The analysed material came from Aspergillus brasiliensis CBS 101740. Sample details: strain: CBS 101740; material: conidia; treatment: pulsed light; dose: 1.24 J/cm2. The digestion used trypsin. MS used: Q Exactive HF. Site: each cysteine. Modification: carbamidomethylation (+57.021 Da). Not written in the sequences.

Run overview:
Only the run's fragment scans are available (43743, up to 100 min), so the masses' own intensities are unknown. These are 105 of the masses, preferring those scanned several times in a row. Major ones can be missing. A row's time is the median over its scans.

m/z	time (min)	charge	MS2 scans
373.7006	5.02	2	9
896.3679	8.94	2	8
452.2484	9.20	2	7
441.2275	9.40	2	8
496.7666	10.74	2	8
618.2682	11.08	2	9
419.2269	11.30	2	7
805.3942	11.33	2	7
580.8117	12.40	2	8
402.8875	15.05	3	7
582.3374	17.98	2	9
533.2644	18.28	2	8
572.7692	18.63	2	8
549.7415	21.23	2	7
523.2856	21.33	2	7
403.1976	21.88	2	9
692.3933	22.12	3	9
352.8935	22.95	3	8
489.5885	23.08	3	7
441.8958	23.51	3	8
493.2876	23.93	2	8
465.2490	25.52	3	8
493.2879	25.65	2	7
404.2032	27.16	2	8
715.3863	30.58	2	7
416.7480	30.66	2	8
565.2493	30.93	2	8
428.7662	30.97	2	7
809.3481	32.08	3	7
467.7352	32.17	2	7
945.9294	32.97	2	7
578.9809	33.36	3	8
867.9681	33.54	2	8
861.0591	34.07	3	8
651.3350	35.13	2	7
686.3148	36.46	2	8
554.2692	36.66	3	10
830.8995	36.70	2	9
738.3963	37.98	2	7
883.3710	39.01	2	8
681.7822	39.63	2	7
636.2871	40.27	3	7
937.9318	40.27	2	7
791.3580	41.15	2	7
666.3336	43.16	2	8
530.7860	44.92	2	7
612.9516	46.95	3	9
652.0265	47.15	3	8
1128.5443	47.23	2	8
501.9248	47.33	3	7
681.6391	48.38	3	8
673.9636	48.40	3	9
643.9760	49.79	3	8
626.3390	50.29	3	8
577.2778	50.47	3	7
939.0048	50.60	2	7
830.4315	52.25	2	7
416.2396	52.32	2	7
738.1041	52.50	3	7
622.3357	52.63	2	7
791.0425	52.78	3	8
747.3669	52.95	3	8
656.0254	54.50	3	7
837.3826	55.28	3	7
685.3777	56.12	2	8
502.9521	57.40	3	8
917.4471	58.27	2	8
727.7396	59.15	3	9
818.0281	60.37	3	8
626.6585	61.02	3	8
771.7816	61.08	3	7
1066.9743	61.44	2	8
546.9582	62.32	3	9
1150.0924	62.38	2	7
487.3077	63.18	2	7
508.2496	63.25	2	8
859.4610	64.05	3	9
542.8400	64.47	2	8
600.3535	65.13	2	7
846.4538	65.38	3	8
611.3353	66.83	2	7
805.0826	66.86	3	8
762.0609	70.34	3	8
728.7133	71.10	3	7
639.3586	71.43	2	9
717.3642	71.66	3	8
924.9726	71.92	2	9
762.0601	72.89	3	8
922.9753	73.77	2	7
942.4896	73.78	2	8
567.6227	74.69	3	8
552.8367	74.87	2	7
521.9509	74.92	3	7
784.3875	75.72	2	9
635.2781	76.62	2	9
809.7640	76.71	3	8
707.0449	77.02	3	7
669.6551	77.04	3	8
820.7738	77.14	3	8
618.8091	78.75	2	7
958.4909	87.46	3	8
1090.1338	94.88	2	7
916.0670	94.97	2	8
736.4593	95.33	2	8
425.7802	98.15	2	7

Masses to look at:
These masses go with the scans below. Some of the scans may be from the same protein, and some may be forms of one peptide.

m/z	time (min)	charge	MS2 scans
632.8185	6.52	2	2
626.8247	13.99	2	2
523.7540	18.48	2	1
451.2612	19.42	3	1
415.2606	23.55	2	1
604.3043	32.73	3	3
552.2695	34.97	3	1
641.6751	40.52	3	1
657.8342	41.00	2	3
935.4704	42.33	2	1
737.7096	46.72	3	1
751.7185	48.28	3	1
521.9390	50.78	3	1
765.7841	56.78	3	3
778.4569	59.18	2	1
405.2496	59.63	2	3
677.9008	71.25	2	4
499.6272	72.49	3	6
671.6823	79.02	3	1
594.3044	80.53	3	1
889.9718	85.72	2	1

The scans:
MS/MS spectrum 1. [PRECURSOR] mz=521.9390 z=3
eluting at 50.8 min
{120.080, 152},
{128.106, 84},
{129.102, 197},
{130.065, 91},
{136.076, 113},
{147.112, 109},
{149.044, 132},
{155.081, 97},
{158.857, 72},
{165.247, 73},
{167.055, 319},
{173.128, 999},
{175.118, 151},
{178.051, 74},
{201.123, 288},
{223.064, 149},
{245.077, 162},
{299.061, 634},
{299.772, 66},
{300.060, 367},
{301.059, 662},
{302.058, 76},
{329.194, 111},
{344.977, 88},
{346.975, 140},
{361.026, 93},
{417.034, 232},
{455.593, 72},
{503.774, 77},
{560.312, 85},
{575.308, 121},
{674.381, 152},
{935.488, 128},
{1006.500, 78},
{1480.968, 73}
Potential peptides:
1. TVEDLANFVKENGK | confident
Annotation: 147.112 = y1 | 575.308 = y5 | 674.381 = y6 | 935.488 = y8 | 503.774 = y9++ | 560.312 = y10++ | 201.123 = b2 | 129.102 = y1-H2O | 173.128 = a2 | 120.080 = imm(F)

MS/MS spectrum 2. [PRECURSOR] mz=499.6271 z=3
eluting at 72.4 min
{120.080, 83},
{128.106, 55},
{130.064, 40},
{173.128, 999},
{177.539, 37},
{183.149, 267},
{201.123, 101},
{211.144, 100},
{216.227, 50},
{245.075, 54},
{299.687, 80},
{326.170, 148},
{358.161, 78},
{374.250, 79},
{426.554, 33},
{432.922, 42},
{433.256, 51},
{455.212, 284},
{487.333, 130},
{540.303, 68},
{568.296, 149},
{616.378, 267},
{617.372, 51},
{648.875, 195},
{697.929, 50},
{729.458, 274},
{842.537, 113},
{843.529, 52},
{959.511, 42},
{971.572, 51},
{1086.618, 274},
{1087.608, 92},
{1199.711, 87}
Potential peptides:
1. SIPLDEIIEIARK | confident
Annotation: 374.250 = y3 | 487.333 = y4 | 616.378 = y5 | 729.458 = y6 | 842.537 = y7 | 971.572 = y8 | 1086.618 = y9 | 1199.711 = y10 | 648.875 = y11++ | 432.922 = y11+++ | 201.123 = b2 | 299.687 = y5-H2O++ | 173.128 = a2 | 183.149 = internal IP-CO | 211.144 = internal IP | 245.075 = internal DE | 326.170 = internal PLD | 358.161 = internal LDE | 455.212 = internal PLDE | 568.296 = internal PLDEI | 433.256 = y11+++ iso1

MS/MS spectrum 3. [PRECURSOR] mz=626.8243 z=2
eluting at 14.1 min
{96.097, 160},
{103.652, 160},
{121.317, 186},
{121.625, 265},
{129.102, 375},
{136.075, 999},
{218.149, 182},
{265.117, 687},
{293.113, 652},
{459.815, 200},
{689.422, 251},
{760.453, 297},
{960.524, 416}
Potential peptides:
1. YEEAATELKAK | probable
Annotation: 218.149 = y2 | 689.422 = y6 | 760.453 = y7 | 960.524 = y9 | 293.113 = b2 | 129.102 = y1-H2O | 265.117 = a2 | 136.075 = imm(Y)

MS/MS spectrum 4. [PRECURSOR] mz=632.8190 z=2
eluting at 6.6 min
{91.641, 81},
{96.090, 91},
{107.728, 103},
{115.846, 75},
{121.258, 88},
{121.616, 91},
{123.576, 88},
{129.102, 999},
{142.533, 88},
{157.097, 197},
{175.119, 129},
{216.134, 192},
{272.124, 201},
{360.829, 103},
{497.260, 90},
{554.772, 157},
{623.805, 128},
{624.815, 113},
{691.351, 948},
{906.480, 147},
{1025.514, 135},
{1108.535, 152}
Potential peptides:
1. GVDSSKPYQGAR | probable
Annotation: 175.119 = y1 | 691.351 = y6 | 906.480 = y8 | 497.260 = y9++ | 1108.535 = y10 | 554.772 = y10++ | 157.097 = b2 | 272.124 = b3 | 129.102 = a2 | 216.134 = internal SK

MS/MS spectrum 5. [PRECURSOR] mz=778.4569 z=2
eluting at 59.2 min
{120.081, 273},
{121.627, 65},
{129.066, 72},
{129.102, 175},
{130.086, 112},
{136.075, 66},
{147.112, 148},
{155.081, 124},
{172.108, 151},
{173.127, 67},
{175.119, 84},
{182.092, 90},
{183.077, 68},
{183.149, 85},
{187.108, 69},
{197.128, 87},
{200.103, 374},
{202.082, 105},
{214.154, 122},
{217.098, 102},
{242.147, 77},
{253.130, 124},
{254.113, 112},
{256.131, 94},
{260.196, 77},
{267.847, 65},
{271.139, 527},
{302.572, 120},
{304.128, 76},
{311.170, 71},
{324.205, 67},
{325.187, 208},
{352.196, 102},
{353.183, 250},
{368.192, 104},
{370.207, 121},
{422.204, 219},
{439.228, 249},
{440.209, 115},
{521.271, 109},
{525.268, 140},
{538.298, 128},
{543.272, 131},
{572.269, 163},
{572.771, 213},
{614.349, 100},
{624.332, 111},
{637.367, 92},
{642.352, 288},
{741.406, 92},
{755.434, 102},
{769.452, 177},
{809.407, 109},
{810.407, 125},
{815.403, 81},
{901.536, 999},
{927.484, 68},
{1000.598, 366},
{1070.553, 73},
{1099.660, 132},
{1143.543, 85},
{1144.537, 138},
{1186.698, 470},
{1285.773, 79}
Potential peptides:
1. QAAVSVVPSASSLVIK | confident
Annotation: 147.112 = y1 | 260.196 = y2 | 901.536 = y9 | 1000.598 = y10 | 1099.660 = y11 | 1186.698 = y12 | 1285.773 = y13 | 200.103 = b2 | 271.139 = b3 | 370.207 = b4 | 129.102 = y1-H2O | 130.086 = y1-NH3 | 182.092 = b2-H2O | 183.077 = b2-NH3 | 253.130 = b3-H2O | 254.113 = b3-NH3 | 352.196 = b4-H2O | 353.183 = b4-NH3 | 439.228 = b5-H2O | 440.209 = b5-NH3 | 538.298 = b6-H2O | 637.367 = b7-H2O | 172.108 = a2 | 769.452 = prec-H2O++ | 187.108 = internal VS | 197.128 = internal VP | 242.147 = internal AAV | 256.131 = internal PSA | 543.272 = internal PSASSL

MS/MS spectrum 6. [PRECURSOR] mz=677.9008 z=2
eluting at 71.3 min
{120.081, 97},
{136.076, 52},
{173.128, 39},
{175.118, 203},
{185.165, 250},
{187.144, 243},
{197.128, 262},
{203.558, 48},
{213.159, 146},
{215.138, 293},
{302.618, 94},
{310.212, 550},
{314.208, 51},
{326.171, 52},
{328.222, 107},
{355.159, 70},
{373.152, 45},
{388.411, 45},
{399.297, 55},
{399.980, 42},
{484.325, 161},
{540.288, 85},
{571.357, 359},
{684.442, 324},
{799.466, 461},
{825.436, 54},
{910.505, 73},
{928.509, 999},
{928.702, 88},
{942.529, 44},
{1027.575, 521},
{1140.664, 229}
Potential peptides:
1. LTLVEDISPIVR | confident
Annotation: 175.118 = y1 | 484.325 = y4 | 571.357 = y5 | 684.442 = y6 | 799.466 = y7 | 928.509 = y8 | 1027.575 = y9 | 1140.664 = y10 | 215.138 = b2 | 328.222 = b3 | 910.505 = y8-H2O | 197.128 = b2-H2O | 310.212 = b3-H2O | 187.144 = a2 | 185.165 = internal LV-CO | 213.159 = internal LV | 314.208 = internal TLV

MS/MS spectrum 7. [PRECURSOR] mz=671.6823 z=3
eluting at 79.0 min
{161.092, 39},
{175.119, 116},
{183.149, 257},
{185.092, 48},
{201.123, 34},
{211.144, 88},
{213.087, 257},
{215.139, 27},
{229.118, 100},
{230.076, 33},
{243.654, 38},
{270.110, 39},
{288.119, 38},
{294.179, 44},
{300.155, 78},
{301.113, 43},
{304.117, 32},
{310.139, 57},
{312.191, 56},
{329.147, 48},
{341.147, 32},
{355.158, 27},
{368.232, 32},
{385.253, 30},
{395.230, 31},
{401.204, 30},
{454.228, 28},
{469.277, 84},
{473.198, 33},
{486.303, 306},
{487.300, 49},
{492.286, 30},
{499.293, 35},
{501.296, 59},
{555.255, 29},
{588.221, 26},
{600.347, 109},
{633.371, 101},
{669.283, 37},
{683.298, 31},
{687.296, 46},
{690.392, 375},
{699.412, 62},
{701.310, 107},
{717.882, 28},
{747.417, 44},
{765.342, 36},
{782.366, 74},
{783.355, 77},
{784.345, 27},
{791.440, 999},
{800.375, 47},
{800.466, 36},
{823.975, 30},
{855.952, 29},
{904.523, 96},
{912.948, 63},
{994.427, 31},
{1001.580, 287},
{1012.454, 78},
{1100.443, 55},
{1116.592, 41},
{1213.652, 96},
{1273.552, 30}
Potential peptides:
1. IDATANDVPDPITGFPTLR | confident
Annotation: 175.119 = y1 | 486.303 = y4 | 243.654 = y4++ | 633.371 = y5 | 690.392 = y6 | 791.440 = y7 | 904.523 = y8 | 1001.580 = y9 | 501.296 = y9++ | 1116.592 = y10 | 1213.652 = y11 | 229.118 = b2 | 300.155 = b3 | 401.204 = b4 | 701.310 = b7 | 800.375 = b8 | 1012.454 = b10 | 469.277 = y4-NH3 | 492.286 = y9-H2O++ | 454.228 = b5-H2O | 683.298 = b7-H2O | 782.366 = b8-H2O | 783.355 = b8-NH3 | 201.123 = a2 | 183.149 = internal PI-CO | 185.092 = internal PD-CO | 211.144 = internal PI | 213.087 = internal PD | 215.139 = internal IT | 230.076 = internal ND | 270.110 = internal DAT-H2O | 288.119 = internal DAT | 294.179 = internal PIT-H2O | 301.113 = internal AND | 310.139 = internal PDP | 312.191 = internal PIT | 329.147 = internal NDV

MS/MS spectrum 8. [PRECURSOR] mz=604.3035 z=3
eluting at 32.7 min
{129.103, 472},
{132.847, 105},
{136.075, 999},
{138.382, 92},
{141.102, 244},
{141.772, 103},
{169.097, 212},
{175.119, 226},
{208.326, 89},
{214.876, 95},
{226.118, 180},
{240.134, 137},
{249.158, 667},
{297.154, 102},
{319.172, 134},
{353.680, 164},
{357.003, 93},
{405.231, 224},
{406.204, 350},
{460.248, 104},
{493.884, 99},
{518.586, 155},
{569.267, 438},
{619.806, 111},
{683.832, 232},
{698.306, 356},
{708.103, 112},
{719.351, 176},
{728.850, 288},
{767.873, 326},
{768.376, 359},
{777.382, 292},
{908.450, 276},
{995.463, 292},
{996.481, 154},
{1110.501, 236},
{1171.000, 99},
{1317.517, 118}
Potential peptides:
1. LYPAGAKDSPIEYSGSR | confident
Annotation: 175.119 = y1 | 319.172 = y3 | 406.204 = y4 | 569.267 = y5 | 698.306 = y6 | 908.450 = y8 | 1110.501 = y10 | 619.806 = y11++ | 683.832 = y13++ | 719.351 = y14++ | 767.873 = y15++ | 249.158 = a2 | 141.102 = internal PA-CO | 169.097 = internal PA | 226.118 = internal PAG | 297.154 = internal PAGA | 136.075 = imm(Y) | 768.376 = y15++ iso1

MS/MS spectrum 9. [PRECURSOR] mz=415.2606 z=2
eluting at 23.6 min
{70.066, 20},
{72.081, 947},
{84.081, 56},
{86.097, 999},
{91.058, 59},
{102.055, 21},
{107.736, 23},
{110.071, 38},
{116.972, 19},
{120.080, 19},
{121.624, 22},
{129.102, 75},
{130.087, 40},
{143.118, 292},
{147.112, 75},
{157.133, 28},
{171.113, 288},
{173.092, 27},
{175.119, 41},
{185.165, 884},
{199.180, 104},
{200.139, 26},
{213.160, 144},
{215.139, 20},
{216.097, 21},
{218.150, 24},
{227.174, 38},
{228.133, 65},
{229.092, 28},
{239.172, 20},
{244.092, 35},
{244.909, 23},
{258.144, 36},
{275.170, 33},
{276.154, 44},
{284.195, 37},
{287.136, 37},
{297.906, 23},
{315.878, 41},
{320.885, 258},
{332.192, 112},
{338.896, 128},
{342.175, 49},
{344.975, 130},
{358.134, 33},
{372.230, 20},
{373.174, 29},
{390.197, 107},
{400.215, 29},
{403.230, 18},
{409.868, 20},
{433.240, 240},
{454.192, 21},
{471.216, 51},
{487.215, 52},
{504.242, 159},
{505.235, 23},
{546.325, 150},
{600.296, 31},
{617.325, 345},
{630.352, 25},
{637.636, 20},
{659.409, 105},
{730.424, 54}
Potential peptides:
1. VALITGGAK | confident
Annotation: 147.112 = y1 | 218.150 = y2 | 275.170 = y3 | 332.192 = y4 | 433.240 = y5 | 546.325 = y6 | 659.409 = y7 | 171.113 = b2 | 284.195 = b3 | 129.102 = y1-H2O | 130.087 = y1-NH3 | 200.139 = y2-H2O | 258.144 = y3-NH3 | 143.118 = a2 | 199.180 = internal LI-CO | 215.139 = internal IT | 216.097 = internal TGG | 227.174 = internal LI | 287.136 = internal TGGA | 72.081 = imm(V) | 84.081 = imm(K-NH3) | 86.097 = imm(L/I)

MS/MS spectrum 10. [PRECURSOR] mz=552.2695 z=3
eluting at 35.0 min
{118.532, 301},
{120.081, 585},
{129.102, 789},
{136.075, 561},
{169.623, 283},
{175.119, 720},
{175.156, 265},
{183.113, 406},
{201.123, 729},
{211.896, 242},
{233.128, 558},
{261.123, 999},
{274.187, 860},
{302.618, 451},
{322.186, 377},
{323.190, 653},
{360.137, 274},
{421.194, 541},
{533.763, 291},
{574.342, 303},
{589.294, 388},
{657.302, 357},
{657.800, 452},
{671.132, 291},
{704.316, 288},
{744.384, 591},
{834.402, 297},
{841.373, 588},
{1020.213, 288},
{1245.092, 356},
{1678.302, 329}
Potential peptides:
1. EVITEEIHDEGEVR | probable
Annotation: 175.119 = y1 | 274.187 = y2 | 589.294 = y5 | 704.316 = y6 | 841.373 = y7 | 421.194 = y7++ | 657.302 = y11++ | 201.123 = a2 | 360.137 = internal TEE | 657.800 = y11++ iso1

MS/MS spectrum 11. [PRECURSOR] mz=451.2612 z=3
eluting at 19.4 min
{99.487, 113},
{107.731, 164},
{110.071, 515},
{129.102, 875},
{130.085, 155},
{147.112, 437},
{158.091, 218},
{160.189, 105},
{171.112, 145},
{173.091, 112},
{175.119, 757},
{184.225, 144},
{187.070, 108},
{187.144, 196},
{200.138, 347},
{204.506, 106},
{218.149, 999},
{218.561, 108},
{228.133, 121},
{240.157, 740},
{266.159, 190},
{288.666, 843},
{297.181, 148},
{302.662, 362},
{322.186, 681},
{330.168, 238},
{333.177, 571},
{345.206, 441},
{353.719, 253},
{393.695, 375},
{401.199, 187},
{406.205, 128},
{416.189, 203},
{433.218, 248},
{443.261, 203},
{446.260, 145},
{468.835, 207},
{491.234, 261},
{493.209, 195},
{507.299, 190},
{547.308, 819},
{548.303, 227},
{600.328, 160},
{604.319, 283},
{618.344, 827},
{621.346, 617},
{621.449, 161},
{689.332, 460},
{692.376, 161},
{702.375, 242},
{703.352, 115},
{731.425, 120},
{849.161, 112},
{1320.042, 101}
Potential peptides:
1. HKGAINIATIDAK | confident
Annotation: 147.112 = y1 | 218.149 = y2 | 333.177 = y3 | 446.260 = y4 | 547.308 = y5 | 618.344 = y6 | 731.425 = y7 | 266.159 = b2 | 507.299 = b5 | 621.346 = b6 | 129.102 = y1-H2O | 130.085 = y1-NH3 | 200.138 = y2-H2O | 600.328 = y6-H2O | 604.319 = b6-NH3 | 302.662 = b6-NH3++ | 330.168 = internal TID | 401.199 = internal ATID | 110.071 = imm(H)

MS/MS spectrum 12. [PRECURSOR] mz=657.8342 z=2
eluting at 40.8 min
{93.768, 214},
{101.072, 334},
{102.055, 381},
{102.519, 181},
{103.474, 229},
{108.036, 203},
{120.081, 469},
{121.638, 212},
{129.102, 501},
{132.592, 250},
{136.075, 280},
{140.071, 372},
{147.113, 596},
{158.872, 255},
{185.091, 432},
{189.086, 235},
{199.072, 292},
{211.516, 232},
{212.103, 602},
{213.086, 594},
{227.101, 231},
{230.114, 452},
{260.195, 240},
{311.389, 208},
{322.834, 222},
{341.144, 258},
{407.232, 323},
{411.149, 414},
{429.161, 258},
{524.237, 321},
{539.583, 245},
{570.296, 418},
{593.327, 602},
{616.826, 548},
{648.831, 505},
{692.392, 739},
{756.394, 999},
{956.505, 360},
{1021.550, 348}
Potential peptides:
1. QTESIVSYM[+15.9949]IK | confident
Annotation: 147.113 = y1 | 260.195 = y2 | 407.232 = y3 | 570.296 = y4 | 756.394 = y6 | 956.505 = y8 | 230.114 = b2 | 129.102 = y1-H2O | 593.327 = y5-CH4SO | 1021.550 = y9-CH4SO | 212.103 = b2-H2O | 213.086 = b2-NH3 | 341.144 = b3-H2O | 429.161 = b4-NH3 | 101.072 = a1 | 648.831 = prec-H2O++ | 102.055 = imm(E) | 136.075 = imm(Y)

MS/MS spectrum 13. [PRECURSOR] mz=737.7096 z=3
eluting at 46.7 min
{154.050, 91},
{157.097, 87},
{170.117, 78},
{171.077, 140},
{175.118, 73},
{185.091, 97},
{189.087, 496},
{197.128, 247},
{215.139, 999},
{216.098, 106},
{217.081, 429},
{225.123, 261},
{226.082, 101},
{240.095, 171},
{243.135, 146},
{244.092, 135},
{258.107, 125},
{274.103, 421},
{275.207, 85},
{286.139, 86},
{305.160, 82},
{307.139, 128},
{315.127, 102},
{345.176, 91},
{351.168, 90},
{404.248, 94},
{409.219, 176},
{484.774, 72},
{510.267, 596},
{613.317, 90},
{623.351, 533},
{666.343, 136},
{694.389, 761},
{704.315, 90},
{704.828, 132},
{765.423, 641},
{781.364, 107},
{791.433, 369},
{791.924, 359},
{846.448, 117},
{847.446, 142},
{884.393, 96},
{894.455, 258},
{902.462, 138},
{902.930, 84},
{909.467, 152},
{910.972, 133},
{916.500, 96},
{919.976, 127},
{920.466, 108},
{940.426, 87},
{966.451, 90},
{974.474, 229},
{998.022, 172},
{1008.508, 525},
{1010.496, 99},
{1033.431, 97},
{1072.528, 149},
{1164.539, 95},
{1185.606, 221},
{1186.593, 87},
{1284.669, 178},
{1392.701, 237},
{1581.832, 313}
Potential peptides:
1. SEGVEQPSIVLYKDFDEKK | confident
Annotation: 275.207 = y2 | 404.248 = y3 | 666.343 = y5 | 781.364 = y6 | 909.467 = y7 | 1072.528 = y8 | 1185.606 = y9 | 1284.669 = y10 | 1581.832 = y13 | 791.433 = y13++ | 919.976 = y15++ | 998.022 = y17++ | 217.081 = b2 | 274.103 = b3 | 846.448 = y14-H2O++ | 910.972 = y15-H2O++ | 1008.508 = b10-H2O | 189.087 = a2 | 286.139 = internal EGV

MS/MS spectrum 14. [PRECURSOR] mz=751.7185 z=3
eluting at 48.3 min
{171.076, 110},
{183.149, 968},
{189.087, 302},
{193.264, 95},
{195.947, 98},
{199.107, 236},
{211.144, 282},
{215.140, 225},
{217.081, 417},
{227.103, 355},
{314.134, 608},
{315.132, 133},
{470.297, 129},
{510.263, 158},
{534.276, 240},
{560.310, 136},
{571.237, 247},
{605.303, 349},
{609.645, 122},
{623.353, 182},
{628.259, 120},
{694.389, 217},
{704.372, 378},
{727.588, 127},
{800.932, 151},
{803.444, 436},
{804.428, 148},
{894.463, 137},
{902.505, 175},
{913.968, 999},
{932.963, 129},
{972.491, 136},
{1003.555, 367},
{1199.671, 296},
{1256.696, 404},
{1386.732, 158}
Potential peptides:
1. SEPIPESQEGPVTVVVAHSYK | confident
Annotation: 199.107 = y3++ | 605.303 = y5 | 704.372 = y6 | 803.444 = y7 | 902.505 = y8 | 1003.555 = y9 | 1199.671 = y11 | 1256.696 = y12 | 913.968 = y17++ | 217.081 = b2 | 314.134 = b3 | 972.491 = b19++ | 189.087 = a2 | 183.149 = internal PI-CO | 211.144 = internal PI | 227.103 = internal EP | 315.132 = internal QEG | 571.237 = internal PESQE | 628.259 = internal PESQEG
Another precursor seems to contribute: EIGSSM[+15.9949]DKPSSINEAAITSFR/3 at m/z 752.70, with 510.263 = y4 | 623.353 = y5 | 694.389 = y6 | 894.463 = y8

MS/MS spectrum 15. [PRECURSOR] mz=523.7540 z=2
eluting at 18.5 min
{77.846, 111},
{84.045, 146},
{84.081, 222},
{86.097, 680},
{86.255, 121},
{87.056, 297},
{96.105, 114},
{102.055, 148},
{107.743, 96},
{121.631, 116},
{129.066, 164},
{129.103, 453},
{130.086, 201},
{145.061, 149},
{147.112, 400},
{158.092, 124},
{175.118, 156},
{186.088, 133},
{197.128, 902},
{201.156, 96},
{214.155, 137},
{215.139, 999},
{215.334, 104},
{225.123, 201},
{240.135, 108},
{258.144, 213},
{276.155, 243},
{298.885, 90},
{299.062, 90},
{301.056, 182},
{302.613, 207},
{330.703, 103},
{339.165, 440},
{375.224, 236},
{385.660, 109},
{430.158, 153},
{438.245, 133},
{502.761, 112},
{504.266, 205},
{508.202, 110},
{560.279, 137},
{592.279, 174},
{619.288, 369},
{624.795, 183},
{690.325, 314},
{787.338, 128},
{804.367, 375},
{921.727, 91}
Potential peptides:
1. ELNADEVEK | confident
Annotation: 147.112 = y1 | 276.155 = y2 | 375.224 = y3 | 504.266 = y4 | 619.288 = y5 | 690.325 = y6 | 804.367 = y7 | 129.103 = y1-H2O | 130.086 = y1-NH3 | 258.144 = y2-H2O | 787.338 = y7-NH3 | 225.123 = b2-H2O | 339.165 = b3-H2O | 102.055 = a1 | 215.139 = a2 | 158.092 = internal NA-CO | 186.088 = internal NA | 430.158 = internal NADE | 84.045 = imm(E-H2O) | 84.081 = imm(K-NH3) | 86.097 = imm(L/I) | 87.056 = imm(N)

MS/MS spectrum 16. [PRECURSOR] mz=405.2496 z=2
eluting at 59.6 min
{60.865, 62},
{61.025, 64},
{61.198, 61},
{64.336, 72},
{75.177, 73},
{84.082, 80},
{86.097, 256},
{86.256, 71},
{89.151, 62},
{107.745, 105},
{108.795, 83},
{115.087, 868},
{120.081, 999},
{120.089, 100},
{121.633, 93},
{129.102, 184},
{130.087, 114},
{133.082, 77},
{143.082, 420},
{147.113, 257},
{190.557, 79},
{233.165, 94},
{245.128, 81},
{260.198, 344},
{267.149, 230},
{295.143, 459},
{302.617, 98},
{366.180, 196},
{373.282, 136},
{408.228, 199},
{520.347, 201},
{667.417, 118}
Potential peptides:
1. AAFFILK | confident
Annotation: 147.113 = y1 | 260.198 = y2 | 373.282 = y3 | 520.347 = y4 | 667.417 = y5 | 143.082 = b2 | 129.102 = y1-H2O | 130.087 = y1-NH3 | 115.087 = a2 | 267.149 = internal FF-CO | 295.143 = internal FF | 366.180 = internal AFF | 408.228 = internal FFI | 84.082 = imm(K-NH3) | 86.097 = imm(L/I) | 120.081 = imm(F)

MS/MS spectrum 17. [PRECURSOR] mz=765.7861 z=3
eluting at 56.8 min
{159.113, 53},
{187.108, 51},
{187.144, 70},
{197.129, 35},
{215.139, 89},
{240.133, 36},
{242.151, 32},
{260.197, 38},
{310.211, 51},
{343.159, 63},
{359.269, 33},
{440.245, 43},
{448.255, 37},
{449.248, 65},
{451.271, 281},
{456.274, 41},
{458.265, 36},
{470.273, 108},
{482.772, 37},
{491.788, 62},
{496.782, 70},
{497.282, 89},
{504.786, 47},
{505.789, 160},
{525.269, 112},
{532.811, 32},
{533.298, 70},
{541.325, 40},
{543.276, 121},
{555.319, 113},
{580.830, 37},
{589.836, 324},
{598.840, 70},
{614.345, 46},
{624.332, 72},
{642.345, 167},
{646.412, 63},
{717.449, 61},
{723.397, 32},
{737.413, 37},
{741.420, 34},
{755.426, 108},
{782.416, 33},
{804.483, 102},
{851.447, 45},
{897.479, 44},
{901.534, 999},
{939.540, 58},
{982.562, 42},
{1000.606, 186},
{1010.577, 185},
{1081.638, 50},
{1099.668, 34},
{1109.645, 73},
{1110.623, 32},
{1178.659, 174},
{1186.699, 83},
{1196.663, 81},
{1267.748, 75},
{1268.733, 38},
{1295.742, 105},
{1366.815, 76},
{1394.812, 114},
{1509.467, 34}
Relative to scan 5, the neutral mass is about 739.44 Da heavier. The peaks in common include scan 5's y2, y9, y10, y11 and y12. Shifted by that mass: that scan's b2 to 939.540 (b8 here), b3 to 1010.577 (b9 here), b4 to 1109.645 (b10 here).
Potential peptides:
1. LTIQNR[+14.0157]QAAVSVVPSASSLVIK | probable
Annotation: 260.197 = y2 | 359.269 = y3 | 646.412 = y6 | 717.449 = y7 | 804.483 = y8 | 901.534 = y9 | 451.271 = y9++ | 1000.606 = y10 | 1099.668 = y11 | 1186.699 = y12 | 215.139 = b2 | 939.540 = b8 | 470.273 = b8++ | 1010.577 = b9 | 505.789 = b9++ | 1109.645 = b10 | 555.319 = b10++ | 1196.663 = b11 | 598.840 = b11++ | 1295.742 = b12 | 1394.812 = b13 | 1267.748 = y13-H2O | 1268.733 = y13-NH3 | 197.129 = b2-H2O | 310.211 = b3-H2O | 496.782 = b9-H2O++ | 497.282 = b9-NH3++ | 1178.659 = b11-H2O | 589.836 = b11-H2O++ | 187.144 = a2 | 1366.815 = a13 | 159.113 = internal VS-CO | 187.108 = internal VS | 242.151 = internal IQ | 343.159 = internal PSAS | 543.276 = internal PSASSL

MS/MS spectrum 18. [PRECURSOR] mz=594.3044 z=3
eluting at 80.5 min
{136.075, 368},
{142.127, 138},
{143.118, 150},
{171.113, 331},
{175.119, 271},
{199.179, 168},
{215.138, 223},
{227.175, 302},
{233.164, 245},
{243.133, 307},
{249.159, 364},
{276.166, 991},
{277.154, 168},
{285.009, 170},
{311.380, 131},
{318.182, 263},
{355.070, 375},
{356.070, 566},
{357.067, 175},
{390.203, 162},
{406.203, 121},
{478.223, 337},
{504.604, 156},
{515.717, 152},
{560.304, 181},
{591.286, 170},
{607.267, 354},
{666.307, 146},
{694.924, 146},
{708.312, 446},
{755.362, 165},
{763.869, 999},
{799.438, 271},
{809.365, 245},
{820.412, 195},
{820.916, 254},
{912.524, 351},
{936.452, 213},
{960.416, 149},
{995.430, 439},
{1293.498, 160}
Potential peptides:
1. VAFIELLGETTESDTR | confident
Annotation: 175.119 = y1 | 276.166 = y2 | 478.223 = y4 | 607.267 = y5 | 708.312 = y6 | 809.365 = y7 | 995.430 = y9 | 171.113 = b2 | 318.182 = b3 | 560.304 = b5 | 143.118 = a2 | 390.203 = internal FIE

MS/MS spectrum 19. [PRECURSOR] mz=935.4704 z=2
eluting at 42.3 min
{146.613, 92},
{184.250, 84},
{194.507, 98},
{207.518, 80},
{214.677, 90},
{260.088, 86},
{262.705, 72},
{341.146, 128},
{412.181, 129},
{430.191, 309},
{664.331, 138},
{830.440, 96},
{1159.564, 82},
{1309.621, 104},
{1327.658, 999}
Potential peptides:
1. DGSVAIPAGSNAPVATESAR | probable
Annotation: 830.440 = y8 | 1159.564 = y12 | 1327.658 = y14 | 664.331 = y14++ | 260.088 = b3 | 430.191 = b5 | 341.146 = b4-H2O | 412.181 = b5-H2O

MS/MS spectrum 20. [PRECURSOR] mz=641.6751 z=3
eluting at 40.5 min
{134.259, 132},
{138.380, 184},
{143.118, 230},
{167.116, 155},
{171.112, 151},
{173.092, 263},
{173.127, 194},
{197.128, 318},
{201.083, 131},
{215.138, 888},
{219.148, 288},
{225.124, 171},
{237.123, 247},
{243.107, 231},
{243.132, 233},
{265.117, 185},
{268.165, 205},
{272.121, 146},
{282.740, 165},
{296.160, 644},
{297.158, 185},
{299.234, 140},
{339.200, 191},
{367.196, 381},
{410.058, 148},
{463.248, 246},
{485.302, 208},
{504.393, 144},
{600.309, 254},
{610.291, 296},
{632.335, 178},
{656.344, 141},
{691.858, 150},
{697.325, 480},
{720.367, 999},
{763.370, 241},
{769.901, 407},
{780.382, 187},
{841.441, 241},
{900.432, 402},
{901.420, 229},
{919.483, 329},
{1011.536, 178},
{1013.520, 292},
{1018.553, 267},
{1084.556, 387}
Potential peptides:
1. ELAAVGANLALHYHAASSK | confident
Annotation: 463.248 = y5 | 600.309 = y6 | 763.370 = y7 | 900.432 = y8 | 1013.520 = y9 | 1084.556 = y10 | 656.344 = y12++ | 691.858 = y13++ | 720.367 = y14++ | 769.901 = y15++ | 243.132 = b2 | 225.124 = b2-H2O | 296.160 = b3-H2O | 367.196 = b4-H2O | 215.138 = a2 | 143.118 = internal AV-CO | 171.112 = internal AV | 243.107 = internal GAN

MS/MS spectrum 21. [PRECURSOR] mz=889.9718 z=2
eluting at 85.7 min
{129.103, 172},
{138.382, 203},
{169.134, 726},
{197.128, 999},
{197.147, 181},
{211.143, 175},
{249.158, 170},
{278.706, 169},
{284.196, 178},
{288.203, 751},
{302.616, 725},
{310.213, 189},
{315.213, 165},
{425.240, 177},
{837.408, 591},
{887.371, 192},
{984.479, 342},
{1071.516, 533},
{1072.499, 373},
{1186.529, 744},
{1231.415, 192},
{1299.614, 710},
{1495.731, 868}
Potential peptides:
1. GLIPVIDSFGFETDLR | probable
Annotation: 288.203 = y2 | 837.408 = y7 | 984.479 = y8 | 1071.516 = y9 | 1186.529 = y10 | 1299.614 = y11 | 1495.731 = y13 | 284.196 = b3 | 169.134 = internal PV-CO | 197.128 = internal PV | 211.143 = internal IP | 310.213 = internal IPV | 425.240 = internal PVID

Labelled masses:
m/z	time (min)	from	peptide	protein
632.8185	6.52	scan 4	GVDSSKPYQGAR	Protein disulfide-isomerase (A0A1L9UUR7)
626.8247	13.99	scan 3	YEEAATELKAK	Protein disulfide-isomerase (A0A1L9UUR7)
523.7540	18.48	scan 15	ELNADEVEK	Protein disulfide-isomerase (A0A1L9UUR7)
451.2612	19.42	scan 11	HKGAINIATIDAK	Protein disulfide-isomerase (A0A1L9UUR7)
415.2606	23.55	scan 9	VALITGGAK	Short-chain dehydrogenase (A0A1L9UE14)
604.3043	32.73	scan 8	LYPAGAKDSPIEYSGSR	Protein disulfide-isomerase (A0A1L9UUR7)
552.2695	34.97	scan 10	EVITEEIHDEGEVR	Uncharacterized protein (A0A1L9U753)
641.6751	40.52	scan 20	ELAAVGANLALHYHAASSK	Short-chain dehydrogenase (A0A1L9UE14)
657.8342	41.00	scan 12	QTESIVSYM[+15.9949]IK	Protein disulfide-isomerase (A0A1L9UUR7)
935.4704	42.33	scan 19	DGSVAIPAGSNAPVATESAR	Uncharacterized protein (A0A1L9U753)
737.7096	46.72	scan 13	SEGVEQPSIVLYKDFDEKK	Protein disulfide-isomerase (A0A1L9UUR7)
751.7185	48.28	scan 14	SEPIPESQEGPVTVVVAHSYK	Protein disulfide-isomerase (A0A1L9UUR7)
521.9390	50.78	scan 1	TVEDLANFVKENGK	Protein disulfide-isomerase (A0A1L9UUR7)
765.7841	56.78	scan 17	LTIQNR[+14.0157]QAAVSVVPSASSLVIK	60S ribosomal protein L12 (A0A1L9UTF8)
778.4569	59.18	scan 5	QAAVSVVPSASSLVIK	60S ribosomal protein L12 (A0A1L9UTF8)
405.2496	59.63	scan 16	AAFFILK	Short-chain dehydrogenase (A0A1L9UE14)
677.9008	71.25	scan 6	LTLVEDISPIVR	Short-chain dehydrogenase (A0A1L9UE14)
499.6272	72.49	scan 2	SIPLDEIIEIARK	60S ribosomal protein L12 (A0A1L9UTF8)
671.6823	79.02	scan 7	IDATANDVPDPITGFPTLR	Protein disulfide-isomerase (A0A1L9UUR7)
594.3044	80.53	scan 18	VAFIELLGETTESDTR	Phosphotransferase (A0A1L9U595)
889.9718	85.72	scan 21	GLIPVIDSFGFETDLR	116 kDa U5 small nuclear ribonucleoprotein component (A0A1L9UIM7)

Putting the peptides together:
- Scans 1, 3, 4, 7, 8, 11, 12, 13, 14 and 15: 10 peptides of Protein disulfide-isomerase (ASPBRDRAFT_191653, A0A1L9UUR7). These scans cover residues 64-74, 106-128, 192-210, 277-289, 326-334, 350-370 and 421-470 of its 515 residues.
- Scans 2, 5 and 17: 3 peptides of 60S ribosomal protein L12 (ASPBRDRAFT_27974, A0A1L9UTF8). These scans cover residues 62-83 and 103-115 of its 184 residues.
- Scans 6, 9, 16 and 20: 4 peptides of Short-chain dehydrogenase (ASPBRDRAFT_130005, A0A1L9UE14). These scans cover residues 7-15, 24-42, 121-127 and 216-227 of its 250 residues.
- Scans 10 and 19: 2 peptides of Uncharacterized protein (ASPBRDRAFT_341015, A0A1L9U753). These scans cover residues 1699-1712 and 2175-2194 of its 2283 residues.